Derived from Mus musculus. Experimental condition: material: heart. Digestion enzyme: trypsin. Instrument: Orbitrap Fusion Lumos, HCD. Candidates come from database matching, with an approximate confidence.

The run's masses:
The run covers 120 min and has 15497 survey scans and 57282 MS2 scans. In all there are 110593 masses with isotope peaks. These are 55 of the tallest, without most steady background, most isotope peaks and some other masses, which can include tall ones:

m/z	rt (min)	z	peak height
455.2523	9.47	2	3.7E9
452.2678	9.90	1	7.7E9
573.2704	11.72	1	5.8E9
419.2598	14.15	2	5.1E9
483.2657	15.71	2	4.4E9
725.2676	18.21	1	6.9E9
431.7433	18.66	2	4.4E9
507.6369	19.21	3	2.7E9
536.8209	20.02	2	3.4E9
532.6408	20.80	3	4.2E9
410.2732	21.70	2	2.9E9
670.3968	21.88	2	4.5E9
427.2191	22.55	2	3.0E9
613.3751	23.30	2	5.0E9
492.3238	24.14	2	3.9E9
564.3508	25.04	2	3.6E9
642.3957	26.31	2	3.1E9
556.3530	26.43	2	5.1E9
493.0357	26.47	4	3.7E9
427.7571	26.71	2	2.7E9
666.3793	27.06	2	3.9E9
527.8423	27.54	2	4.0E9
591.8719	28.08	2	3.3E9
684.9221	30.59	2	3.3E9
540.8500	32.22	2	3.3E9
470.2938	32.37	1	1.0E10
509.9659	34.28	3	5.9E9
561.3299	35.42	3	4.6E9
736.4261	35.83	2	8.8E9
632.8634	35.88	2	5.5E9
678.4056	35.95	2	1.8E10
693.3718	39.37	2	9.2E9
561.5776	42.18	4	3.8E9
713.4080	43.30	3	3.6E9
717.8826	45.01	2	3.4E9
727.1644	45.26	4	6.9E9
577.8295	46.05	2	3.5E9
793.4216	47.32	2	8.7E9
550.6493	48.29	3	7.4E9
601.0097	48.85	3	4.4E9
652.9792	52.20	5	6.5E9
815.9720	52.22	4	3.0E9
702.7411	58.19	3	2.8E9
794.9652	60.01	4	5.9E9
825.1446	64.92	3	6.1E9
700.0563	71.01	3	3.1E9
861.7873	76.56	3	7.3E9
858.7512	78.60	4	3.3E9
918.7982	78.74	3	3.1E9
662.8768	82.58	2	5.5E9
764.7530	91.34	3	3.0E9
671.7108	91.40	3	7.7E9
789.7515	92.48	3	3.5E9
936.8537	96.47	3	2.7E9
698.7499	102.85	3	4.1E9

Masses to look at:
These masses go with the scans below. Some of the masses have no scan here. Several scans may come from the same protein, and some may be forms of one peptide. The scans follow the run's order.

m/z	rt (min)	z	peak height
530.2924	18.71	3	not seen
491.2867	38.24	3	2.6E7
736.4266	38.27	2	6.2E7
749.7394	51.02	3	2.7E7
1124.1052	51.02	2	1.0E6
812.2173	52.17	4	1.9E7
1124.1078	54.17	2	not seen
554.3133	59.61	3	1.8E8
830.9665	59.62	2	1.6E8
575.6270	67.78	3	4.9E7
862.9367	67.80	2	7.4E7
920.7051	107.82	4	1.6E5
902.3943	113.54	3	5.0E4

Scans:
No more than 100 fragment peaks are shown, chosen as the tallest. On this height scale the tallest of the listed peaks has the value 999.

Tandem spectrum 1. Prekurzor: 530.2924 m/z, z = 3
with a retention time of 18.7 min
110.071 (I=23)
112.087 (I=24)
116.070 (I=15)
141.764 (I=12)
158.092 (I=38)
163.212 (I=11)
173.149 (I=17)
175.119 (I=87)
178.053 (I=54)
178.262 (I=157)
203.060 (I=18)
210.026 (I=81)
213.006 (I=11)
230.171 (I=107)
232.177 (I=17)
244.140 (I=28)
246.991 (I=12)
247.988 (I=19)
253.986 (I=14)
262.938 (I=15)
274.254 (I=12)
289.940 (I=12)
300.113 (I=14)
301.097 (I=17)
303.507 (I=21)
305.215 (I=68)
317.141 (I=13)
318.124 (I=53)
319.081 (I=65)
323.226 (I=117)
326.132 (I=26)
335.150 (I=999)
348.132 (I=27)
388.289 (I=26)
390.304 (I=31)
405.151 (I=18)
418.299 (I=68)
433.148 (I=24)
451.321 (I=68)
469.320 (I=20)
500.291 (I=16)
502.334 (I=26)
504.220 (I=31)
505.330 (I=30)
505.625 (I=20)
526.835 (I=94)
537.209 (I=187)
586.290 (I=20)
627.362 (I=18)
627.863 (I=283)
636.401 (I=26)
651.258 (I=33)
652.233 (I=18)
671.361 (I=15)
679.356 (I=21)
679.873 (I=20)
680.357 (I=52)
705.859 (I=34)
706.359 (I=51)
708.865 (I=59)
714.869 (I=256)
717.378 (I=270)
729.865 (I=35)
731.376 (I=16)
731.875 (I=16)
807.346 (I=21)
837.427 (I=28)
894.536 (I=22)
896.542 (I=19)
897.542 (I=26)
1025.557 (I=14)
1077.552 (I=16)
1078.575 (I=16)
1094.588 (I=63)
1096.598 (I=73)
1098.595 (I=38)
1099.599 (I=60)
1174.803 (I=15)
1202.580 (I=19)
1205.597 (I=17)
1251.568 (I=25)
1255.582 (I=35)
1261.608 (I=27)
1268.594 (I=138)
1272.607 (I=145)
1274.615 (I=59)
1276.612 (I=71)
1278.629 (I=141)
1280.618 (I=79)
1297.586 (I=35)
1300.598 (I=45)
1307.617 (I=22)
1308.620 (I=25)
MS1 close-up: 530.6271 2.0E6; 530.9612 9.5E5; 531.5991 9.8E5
Top hit: [TMTpro]-ISK[TMTpro]DSDC[Carbamidomethyl]R (near certain, 99%)
Assignments:
112.09,imm R-17
158.09,y1-17
175.12,y1
305.22,whole tag
317.14,y2-18
318.12,y2-17
335.15,y2
390.30,a1
418.30,b1
433.15,y3-17
469.32,b3^2
505.33,b2
526.84,b4^2
537.21,y4
586.29,y7^2
627.86,b6^2
652.23,y5

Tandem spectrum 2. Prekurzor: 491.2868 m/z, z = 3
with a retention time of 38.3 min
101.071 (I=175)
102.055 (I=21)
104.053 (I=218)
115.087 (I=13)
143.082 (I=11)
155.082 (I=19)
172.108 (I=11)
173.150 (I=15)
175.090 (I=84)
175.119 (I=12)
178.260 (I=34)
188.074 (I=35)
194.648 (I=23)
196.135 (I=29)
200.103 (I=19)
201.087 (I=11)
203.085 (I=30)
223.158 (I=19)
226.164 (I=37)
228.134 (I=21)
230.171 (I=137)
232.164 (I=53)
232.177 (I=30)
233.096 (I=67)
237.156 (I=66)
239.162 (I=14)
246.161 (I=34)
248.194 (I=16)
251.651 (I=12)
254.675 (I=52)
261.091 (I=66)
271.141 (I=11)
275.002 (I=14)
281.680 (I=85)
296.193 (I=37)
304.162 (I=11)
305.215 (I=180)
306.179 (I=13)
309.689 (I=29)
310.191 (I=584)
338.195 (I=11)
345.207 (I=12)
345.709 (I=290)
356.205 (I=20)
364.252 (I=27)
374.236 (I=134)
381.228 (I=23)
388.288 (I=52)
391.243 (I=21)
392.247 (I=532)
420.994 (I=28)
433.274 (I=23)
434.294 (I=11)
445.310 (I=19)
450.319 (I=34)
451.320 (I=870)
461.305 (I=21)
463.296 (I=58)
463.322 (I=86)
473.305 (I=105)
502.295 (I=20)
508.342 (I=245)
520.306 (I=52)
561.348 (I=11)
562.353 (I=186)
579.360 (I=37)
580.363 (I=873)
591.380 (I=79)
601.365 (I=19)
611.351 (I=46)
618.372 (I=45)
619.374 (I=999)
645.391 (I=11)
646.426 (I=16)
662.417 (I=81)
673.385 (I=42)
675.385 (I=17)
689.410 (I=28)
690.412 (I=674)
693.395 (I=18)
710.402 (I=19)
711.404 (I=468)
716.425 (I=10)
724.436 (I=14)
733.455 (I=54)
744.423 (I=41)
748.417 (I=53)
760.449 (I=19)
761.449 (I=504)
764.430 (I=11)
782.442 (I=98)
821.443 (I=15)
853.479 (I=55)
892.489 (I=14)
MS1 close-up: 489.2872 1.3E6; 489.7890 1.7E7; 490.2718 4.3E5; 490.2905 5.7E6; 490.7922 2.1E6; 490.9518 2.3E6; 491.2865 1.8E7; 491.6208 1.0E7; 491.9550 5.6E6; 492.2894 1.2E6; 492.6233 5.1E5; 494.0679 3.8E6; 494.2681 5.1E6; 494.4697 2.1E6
Top hit: [TMTpro]-SVQAAMEK[TMTpro] (near certain, 99%)
Assignments:
101.07,imm Q
102.06,imm E
104.05,imm M
115.09,internal AA-28
143.08,internal AA
172.11,internal QA-28
175.09,internal AM-28
200.10,internal QA
203.09,internal AM
226.16,y1^2
228.13,internal VQ
233.10,internal ME-28
261.09,internal ME
271.14,internal QAA
281.68,y2-18^2
305.22,whole tag
356.21,y3^2
364.25,a1
392.25,b1
434.29,y1-17
451.32,y1
463.32,a2
473.31,b2-18
562.35,y2-18
580.36,y2
591.38,a3
601.37,b3-18
619.37,b3
662.42,a4
673.39,b4-17
690.41,b4
693.40,y3-18
711.40,y3
733.46,a5
744.42,b5-17
761.45,b5
764.43,y4-18
782.44,y4
853.48,y5
892.49,b6

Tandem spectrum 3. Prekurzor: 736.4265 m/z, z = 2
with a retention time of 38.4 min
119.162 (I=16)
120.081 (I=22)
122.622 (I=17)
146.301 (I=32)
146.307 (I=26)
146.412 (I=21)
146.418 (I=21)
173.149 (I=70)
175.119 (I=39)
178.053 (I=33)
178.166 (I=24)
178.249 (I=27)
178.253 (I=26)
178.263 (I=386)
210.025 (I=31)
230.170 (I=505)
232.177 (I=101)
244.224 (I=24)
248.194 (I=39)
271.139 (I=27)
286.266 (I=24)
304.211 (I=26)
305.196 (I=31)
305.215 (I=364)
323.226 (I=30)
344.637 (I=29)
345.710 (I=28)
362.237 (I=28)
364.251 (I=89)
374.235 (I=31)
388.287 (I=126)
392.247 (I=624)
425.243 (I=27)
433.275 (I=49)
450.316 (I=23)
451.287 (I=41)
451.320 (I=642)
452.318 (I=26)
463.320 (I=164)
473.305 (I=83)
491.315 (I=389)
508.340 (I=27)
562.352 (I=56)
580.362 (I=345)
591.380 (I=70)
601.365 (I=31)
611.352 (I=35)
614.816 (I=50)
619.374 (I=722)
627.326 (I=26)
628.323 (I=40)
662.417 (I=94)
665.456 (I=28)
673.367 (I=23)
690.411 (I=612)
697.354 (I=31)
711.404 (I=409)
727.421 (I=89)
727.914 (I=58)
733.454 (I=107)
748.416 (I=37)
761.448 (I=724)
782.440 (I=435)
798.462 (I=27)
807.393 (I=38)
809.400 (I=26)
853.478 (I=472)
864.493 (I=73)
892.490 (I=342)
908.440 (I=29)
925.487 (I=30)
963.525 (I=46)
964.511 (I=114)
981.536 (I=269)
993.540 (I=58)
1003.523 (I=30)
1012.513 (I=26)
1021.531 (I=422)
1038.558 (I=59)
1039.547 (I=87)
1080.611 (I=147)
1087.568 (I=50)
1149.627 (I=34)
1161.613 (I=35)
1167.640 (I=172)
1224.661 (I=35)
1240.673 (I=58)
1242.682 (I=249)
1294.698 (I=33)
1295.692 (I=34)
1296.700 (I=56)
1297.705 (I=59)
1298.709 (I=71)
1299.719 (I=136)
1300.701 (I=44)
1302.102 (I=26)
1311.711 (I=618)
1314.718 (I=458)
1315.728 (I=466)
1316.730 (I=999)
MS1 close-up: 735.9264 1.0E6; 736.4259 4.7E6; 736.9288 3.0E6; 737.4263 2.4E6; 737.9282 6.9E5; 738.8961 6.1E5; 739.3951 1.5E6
The same neutral mass as scan 2, at another charge and at about the same time. Recurring here: scan 2's b4, b5, b6, y1, y2, y3, y4 and y5.
Top hit: [TMTpro]-SVQAAMEK[TMTpro] (near certain, 99%)
Assignments:
271.14,internal QAA
305.22,whole tag
364.25,a1
392.25,b1
451.32,y1
463.32,a2
473.31,b2-18
491.32,b2
562.35,y2-18
580.36,y2
591.38,a3
601.37,b3-18
619.37,b3
662.42,a4
690.41,b4
711.40,y3
727.42,prec-18^2
727.91,prec-17^2
733.45,a5
761.45,b5
782.44,y4
853.48,y5
864.49,a6
892.49,b6
963.53,y6-18
964.51,y6-17
981.54,y6
993.54,a7
1003.52,b7-18
1021.53,b7
1080.61,y7

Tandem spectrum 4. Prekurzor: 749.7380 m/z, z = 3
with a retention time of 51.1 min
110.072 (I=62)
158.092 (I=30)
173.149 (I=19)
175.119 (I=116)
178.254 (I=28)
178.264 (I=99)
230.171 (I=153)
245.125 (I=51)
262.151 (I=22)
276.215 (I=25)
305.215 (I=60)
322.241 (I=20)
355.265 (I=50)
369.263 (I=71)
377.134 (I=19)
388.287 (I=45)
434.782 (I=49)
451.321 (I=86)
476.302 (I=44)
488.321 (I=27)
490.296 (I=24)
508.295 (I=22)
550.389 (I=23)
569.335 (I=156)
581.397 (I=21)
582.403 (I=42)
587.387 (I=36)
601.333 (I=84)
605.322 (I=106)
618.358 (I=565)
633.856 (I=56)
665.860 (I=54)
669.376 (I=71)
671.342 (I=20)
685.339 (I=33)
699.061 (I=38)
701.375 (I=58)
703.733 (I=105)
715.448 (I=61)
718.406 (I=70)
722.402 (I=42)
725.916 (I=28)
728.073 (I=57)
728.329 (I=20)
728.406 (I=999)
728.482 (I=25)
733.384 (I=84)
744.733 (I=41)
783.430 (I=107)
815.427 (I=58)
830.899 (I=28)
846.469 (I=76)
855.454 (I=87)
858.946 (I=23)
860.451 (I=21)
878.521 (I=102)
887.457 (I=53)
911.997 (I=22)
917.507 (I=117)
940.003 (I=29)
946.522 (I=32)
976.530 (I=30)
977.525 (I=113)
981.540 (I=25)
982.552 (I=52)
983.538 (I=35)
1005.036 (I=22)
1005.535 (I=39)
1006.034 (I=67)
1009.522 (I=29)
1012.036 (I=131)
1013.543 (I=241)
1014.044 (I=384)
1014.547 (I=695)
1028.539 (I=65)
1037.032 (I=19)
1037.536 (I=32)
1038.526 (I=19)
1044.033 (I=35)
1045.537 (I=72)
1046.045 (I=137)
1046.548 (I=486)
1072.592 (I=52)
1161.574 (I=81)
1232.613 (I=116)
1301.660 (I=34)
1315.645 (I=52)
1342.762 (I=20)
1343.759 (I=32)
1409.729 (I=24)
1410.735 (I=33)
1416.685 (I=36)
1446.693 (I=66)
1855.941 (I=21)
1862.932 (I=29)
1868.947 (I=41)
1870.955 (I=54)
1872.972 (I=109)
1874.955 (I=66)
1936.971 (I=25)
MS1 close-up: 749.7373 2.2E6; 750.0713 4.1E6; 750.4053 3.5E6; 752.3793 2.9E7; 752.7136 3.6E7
Top hit: [TMTpro]-K[TMTpro]MM[Oxidation]ADEALDSGLVSR (very likely, 95%); or [TMTpro]-K[TMTpro]M[Oxidation]MADEALDSGLVSR (long shot, 5%)
Assignments, taking the likeliest candidate:
158.09,y1-17
175.12,y1
245.13,y2-17
262.15,y2
305.22,whole tag
369.26,b1^2
434.78,b2^2
508.30,b3^2
601.33,b5^2
618.36,y6
665.86,b6^2
701.38,b7^2
728.41,prec-64^3
733.38,y7
815.43,b9^2
846.47,y8
858.95,b10^2
887.46,b11^2
917.51,y9
1028.54,y10-18
1046.55,y10
1161.57,y11
1232.61,y12
1315.65,y13-64
1446.69,y14-64

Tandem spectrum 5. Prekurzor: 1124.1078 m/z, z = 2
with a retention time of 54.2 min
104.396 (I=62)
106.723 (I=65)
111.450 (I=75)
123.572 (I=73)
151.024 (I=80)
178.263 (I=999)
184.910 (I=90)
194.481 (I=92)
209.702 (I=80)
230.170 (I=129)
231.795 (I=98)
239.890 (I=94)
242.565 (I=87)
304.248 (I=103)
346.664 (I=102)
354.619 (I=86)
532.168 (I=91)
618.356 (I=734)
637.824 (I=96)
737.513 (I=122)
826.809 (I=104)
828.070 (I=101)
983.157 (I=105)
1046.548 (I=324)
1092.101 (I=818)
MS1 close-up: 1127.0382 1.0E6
Top hit: [TMTpro]-K[TMTpro]MM[Oxidation]ADEALDSGLVSR (long shot, 35%); or [TMTpro]-K[TMTpro]M[Oxidation]MADEALDSGLVSR (long shot, 25%); or another sequence or form (toss-up, 40%)
Assignments, taking the likeliest candidate:
618.36,y6
737.51,b1
1046.55,y10
1092.10,prec-64^2

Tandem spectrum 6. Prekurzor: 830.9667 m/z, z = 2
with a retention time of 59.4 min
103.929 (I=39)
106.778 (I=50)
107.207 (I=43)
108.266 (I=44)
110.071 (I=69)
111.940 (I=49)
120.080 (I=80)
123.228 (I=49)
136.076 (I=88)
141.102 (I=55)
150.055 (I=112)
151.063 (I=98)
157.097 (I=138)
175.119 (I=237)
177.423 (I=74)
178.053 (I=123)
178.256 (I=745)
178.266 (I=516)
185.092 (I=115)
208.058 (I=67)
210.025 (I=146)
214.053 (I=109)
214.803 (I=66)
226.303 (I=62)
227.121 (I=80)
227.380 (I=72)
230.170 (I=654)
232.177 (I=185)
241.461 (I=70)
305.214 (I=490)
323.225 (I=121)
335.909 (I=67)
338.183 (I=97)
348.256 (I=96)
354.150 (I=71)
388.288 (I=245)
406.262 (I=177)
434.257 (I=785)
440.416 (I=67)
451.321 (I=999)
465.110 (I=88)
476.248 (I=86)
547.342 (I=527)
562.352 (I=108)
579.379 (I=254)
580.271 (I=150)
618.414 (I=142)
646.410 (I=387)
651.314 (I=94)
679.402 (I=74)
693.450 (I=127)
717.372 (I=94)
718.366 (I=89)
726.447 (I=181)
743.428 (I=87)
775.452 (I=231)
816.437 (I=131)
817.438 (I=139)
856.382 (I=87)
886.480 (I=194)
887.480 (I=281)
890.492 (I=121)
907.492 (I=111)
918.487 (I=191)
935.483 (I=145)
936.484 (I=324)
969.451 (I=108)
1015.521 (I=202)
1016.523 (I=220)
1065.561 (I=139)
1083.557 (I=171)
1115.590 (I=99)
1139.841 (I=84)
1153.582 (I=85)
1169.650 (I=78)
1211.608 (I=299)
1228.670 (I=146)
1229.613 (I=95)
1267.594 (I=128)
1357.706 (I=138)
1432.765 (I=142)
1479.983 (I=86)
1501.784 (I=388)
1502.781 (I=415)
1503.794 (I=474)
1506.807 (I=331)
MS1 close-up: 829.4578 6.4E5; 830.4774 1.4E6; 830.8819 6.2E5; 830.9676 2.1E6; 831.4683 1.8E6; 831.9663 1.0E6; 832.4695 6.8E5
Top hit: [TMTpro]-ELVEC[Carbamidomethyl]FQK[TMTpro] (near certain, 99%)
Assignments:
120.08,imm F
305.21,whole tag
406.26,a1
434.26,b1
451.32,y1
547.34,b2
562.35,y2-17
579.38,y2
618.41,a3
646.41,b3
726.45,y3
775.45,b4
886.48,y4
907.49,a5
935.48,b5
1015.52,y5
1016.52,y5 iso1

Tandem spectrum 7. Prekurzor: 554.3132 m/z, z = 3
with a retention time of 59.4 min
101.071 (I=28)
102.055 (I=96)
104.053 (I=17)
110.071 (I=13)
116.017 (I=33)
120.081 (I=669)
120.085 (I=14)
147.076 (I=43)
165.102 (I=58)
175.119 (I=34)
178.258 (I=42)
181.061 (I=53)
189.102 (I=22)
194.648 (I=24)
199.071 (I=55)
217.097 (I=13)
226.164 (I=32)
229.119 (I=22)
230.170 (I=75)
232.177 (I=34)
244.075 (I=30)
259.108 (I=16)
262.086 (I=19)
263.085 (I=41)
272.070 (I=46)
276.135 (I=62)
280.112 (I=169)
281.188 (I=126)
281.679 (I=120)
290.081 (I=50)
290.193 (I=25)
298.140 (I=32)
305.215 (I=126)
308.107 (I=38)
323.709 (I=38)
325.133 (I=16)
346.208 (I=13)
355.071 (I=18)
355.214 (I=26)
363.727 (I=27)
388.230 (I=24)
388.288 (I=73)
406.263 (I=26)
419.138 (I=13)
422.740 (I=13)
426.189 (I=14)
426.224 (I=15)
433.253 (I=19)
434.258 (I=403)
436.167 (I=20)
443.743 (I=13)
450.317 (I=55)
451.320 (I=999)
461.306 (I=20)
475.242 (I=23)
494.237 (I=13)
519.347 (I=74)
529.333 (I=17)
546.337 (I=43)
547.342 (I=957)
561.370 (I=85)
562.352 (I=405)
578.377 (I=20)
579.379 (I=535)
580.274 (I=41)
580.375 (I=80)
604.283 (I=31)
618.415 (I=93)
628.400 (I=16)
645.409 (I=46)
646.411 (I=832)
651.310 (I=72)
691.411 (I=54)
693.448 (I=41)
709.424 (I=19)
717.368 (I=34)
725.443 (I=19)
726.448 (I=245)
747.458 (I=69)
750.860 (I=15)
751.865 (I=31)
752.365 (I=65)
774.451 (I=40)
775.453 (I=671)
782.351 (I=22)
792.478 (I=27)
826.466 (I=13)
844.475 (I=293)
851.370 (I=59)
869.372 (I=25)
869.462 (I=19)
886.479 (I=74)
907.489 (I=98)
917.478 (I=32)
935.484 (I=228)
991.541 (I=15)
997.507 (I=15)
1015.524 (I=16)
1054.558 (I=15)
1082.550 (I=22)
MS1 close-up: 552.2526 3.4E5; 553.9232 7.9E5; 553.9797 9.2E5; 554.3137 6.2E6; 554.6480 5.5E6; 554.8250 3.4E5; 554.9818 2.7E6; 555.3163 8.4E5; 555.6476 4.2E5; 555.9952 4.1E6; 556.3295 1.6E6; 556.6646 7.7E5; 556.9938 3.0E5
Same neutral mass as scan 6, in a different charge state and at about the same time. Shared peaks include that scan's b3, b4, b5, y1, y2, y3, y4 and y5.
Top hit: [TMTpro]-ELVEC[Carbamidomethyl]FQK[TMTpro] (near certain, 99%)
Assignments:
101.07,imm Q
102.06,imm E
120.08,imm F
226.16,y1^2
229.12,internal VE
262.09,internal EC[Carbamidomethyl]-28
272.07,internal EC[Carbamidomethyl]-18
276.14,internal FQ
280.11,internal C[Carbamidomethyl]F-28
281.68,y2-17^2
290.08,internal EC[Carbamidomethyl]
290.19,y2^2
305.22,whole tag
308.11,internal C[Carbamidomethyl]F
355.21,y3-17^2
363.73,y3^2
406.26,a1
434.26,b1
436.17,internal C[Carbamidomethyl]FQ
443.74,y4^2
451.32,y1
519.35,a2
529.33,b2-18
547.34,b2
561.37,y2-18
562.35,y2-17
579.38,y2
618.42,a3
628.40,b3-18
646.41,b3
709.42,y3-17
726.45,y3
747.46,a4
775.45,b4
886.48,y4
907.49,a5
917.48,b5-18
935.48,b5
997.51,y5-18
1015.52,y5
1054.56,a6
1082.55,b6

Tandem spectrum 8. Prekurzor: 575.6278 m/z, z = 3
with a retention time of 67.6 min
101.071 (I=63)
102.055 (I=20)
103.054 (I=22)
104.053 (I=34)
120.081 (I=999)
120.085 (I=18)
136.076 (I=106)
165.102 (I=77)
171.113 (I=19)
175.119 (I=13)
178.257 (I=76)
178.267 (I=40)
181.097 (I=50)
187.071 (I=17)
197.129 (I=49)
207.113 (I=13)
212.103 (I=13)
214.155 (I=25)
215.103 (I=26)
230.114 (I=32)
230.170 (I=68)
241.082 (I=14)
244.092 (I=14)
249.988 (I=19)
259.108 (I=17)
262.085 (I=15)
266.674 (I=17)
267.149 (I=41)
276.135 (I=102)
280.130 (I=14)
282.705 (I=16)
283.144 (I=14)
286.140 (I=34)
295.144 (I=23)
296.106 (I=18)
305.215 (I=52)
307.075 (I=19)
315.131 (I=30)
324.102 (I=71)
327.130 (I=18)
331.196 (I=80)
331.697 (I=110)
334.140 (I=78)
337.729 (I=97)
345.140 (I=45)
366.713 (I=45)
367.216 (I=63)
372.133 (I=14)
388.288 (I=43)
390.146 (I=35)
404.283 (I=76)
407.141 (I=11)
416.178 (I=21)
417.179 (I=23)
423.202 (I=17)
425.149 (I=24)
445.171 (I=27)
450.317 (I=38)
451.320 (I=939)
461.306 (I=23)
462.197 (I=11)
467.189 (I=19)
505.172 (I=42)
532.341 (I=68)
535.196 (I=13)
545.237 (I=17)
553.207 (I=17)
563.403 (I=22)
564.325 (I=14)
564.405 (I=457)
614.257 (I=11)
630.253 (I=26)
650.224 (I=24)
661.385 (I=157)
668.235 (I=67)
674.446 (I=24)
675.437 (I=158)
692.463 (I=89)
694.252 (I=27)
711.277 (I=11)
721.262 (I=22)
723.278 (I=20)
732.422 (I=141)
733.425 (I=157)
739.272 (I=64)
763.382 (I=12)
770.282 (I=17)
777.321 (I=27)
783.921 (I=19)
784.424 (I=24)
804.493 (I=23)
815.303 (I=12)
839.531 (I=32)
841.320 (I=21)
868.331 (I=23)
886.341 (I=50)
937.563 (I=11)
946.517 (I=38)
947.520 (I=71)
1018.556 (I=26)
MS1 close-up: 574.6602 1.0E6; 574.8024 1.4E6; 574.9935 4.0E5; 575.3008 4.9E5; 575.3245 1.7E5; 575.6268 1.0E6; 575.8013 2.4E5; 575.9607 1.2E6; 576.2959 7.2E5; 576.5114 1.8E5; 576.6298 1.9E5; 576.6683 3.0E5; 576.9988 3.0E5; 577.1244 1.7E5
Top hit: YC[Carbamidomethyl]TQDAFFQIK[TMTpro] (near certain, 99%)
Assignments:
101.07,imm Q
120.08,imm F
136.08,imm Y
187.07,internal DA
212.10,internal TQ-18
230.11,internal TQ
244.09,internal QD
262.09,internal C[Carbamidomethyl]T
267.15,internal FF-28
276.14,internal FQ
282.71,y2^2
295.14,internal FF
296.11,a2
305.22,whole tag
315.13,internal QDA
324.10,b2
327.13,internal TQD-18
334.14,internal DAF
345.14,internal TQD
372.13,internal C[Carbamidomethyl]TQ-18
390.15,internal C[Carbamidomethyl]TQ
407.14,b3-18
416.18,internal TQDA
423.20,internal FFQ
425.15,b3
451.32,y1
462.20,internal QDAF
505.17,internal C[Carbamidomethyl]TQD
535.20,b4-18
553.21,b4
564.41,y2
650.22,b5-18
668.24,b5
675.44,y3-17
692.46,y3
711.28,a6
721.26,b6-18
739.27,b6
839.53,y4
868.33,b7-18
886.34,b7

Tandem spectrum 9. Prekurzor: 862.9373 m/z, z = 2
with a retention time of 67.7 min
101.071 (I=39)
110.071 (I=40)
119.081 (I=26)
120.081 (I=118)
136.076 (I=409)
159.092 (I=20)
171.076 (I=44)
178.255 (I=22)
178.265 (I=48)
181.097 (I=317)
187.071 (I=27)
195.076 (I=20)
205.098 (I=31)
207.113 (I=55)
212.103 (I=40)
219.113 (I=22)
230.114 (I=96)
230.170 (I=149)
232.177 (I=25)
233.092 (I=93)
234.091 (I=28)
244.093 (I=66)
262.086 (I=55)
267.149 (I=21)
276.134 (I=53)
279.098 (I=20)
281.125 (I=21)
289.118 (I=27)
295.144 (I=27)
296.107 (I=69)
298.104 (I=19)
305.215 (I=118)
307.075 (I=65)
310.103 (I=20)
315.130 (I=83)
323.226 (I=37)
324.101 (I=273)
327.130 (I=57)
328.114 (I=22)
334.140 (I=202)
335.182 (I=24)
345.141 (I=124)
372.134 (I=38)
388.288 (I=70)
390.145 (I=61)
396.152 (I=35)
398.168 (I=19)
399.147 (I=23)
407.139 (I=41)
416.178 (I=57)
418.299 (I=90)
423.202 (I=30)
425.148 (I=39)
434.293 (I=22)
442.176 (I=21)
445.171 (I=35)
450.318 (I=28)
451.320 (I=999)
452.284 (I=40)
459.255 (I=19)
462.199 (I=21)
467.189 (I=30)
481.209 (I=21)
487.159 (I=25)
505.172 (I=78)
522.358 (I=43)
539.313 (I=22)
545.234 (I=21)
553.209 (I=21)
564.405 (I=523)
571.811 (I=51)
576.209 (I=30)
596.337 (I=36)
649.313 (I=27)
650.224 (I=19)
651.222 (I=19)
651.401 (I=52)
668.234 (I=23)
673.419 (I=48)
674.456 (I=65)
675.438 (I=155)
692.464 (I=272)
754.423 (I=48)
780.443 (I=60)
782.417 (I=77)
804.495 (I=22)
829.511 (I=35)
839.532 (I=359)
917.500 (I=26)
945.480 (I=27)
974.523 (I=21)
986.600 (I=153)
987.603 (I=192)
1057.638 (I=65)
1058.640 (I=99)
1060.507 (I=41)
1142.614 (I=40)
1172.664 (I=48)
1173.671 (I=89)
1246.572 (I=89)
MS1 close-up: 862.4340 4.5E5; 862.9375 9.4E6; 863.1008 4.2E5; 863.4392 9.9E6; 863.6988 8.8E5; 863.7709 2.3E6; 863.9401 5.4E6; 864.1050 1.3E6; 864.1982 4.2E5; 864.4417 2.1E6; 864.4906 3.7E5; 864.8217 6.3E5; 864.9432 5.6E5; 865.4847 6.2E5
The same neutral mass as scan 8, in a different charge state and at about the same time. Shared peaks include that scan's b2, b3, b4, b5, y1, y2, y3 and y4.
Top hit: YC[Carbamidomethyl]TQDAFFQIK[TMTpro] (near certain, 99%)
Assignments:
101.07,imm Q
120.08,imm F
136.08,imm Y
187.07,internal DA
212.10,internal TQ-18
219.11,internal AF
230.11,internal TQ
234.09,internal C[Carbamidomethyl]T-28
244.09,internal QD
262.09,internal C[Carbamidomethyl]T
267.15,internal FF-28
276.13,internal FQ
295.14,internal FF
296.11,a2
305.22,whole tag
315.13,internal QDA
324.10,b2
327.13,internal TQD-18
334.14,internal DAF
345.14,internal TQD
372.13,internal C[Carbamidomethyl]TQ-18
390.15,internal C[Carbamidomethyl]TQ
407.14,b3-18
416.18,internal TQDA
423.20,internal FFQ
425.15,b3
434.29,y1-17
451.32,y1
462.20,internal QDAF
481.21,internal DAFF
505.17,internal C[Carbamidomethyl]TQD
553.21,b4
564.41,y2
650.22,b5-18
668.23,b5
674.46,y3-18
675.44,y3-17
692.46,y3
839.53,y4
986.60,y5
1057.64,y6
1172.66,y7

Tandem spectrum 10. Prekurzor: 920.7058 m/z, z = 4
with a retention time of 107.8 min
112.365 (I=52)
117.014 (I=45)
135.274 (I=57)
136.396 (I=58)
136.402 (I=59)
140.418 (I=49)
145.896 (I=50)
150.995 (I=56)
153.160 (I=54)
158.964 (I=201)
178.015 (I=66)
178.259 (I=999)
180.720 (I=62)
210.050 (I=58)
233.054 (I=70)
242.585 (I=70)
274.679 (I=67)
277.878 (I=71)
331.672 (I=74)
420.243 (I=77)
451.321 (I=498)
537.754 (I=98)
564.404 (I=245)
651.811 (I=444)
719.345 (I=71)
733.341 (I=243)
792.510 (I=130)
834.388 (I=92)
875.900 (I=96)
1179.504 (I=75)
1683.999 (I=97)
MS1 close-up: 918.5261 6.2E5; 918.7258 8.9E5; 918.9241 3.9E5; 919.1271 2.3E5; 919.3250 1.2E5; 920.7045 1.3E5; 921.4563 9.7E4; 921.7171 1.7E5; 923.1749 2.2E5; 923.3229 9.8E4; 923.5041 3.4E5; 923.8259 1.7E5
Top hit: [TMTpro]-DHSVDESLDYMATWNMSMLQTQDIIK[TMTpro] (very likely, 90%)
Assignments:
420.24,b1
451.32,y1
537.75,b7^2
564.40,y2
651.81,b9^2
733.34,b10^2
792.51,y4
834.39,b12^2
875.90,b13-18^2

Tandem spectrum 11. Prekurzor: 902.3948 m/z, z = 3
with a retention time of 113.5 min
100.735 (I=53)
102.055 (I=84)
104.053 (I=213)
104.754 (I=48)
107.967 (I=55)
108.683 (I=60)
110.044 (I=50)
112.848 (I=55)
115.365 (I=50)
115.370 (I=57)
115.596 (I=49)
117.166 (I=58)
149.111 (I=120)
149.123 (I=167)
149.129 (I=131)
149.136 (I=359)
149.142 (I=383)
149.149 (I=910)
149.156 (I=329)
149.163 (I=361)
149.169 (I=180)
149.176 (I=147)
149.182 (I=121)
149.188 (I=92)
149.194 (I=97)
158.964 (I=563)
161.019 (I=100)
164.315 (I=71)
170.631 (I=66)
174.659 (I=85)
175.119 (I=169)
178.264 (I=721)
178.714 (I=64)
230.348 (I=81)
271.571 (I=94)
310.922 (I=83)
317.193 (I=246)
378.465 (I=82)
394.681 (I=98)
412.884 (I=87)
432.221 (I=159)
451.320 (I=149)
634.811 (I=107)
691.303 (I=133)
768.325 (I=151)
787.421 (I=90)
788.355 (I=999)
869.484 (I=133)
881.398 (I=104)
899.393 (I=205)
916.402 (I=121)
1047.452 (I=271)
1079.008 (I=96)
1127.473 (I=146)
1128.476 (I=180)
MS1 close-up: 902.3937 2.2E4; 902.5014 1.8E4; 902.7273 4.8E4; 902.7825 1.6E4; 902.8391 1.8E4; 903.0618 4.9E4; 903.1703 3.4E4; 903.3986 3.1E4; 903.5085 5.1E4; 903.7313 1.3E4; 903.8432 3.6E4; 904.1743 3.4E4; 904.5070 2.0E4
Top hit: M[Oxidation]FTSGIDLMDMASELMQPSGDDAAR (very likely, 90%)
Assignments:
102.06,imm E
104.05,imm M
175.12,y1
317.19,y3
394.68,y8^2
432.22,y4
691.30,y7
768.33,b7
788.36,y8
881.40,b8
899.39,y9-17
916.40,y9
1047.45,y10
1127.47,b10
1128.48,b10 iso1

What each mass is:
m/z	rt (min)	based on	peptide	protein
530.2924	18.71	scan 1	[TMTpro]-ISK[TMTpro]DSDC[Carbamidomethyl]R	Ech1
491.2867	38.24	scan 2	[TMTpro]-SVQAAMEK[TMTpro]	Ech1
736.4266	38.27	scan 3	[TMTpro]-SVQAAMEK[TMTpro]	Ech1
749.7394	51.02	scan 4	[TMTpro]-K[TMTpro]MM[Oxidation]ADEALDSGLVSR (site uncertain)	Ech1
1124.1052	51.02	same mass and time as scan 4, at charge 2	[TMTpro]-K[TMTpro]MM[Oxidation]ADEALDSGLVSR (site uncertain)	Ech1
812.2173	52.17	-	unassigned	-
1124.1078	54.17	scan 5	[TMTpro]-K[TMTpro]MM[Oxidation]ADEALDSGLVSR (only a guess)	Ech1, if the peptide is right
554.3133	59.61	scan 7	[TMTpro]-ELVEC[Carbamidomethyl]FQK[TMTpro]	Ech1
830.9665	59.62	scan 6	[TMTpro]-ELVEC[Carbamidomethyl]FQK[TMTpro]	Ech1
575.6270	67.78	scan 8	YC[Carbamidomethyl]TQDAFFQIK[TMTpro]	Ech1
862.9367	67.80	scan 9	YC[Carbamidomethyl]TQDAFFQIK[TMTpro]	Ech1
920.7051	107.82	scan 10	[TMTpro]-DHSVDESLDYMATWNMSMLQTQDIIK[TMTpro]	Ech1
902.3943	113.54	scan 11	M[Oxidation]FTSGIDLMDMASELMQPSGDDAAR	Ech1

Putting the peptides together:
- Scans 1, 2, 3, 4, 6, 7, 8, 9, 10 and 11: 7 peptides of Delta(3,5)-Delta(2,4)-dienoyl-CoA isomerase, mitochondrial (Ech1, O35459). These scans cover residues 87-102, 112-136, 185-195, 230-244 and 283-316 of its 327 residues. Scan 5 may belong here too.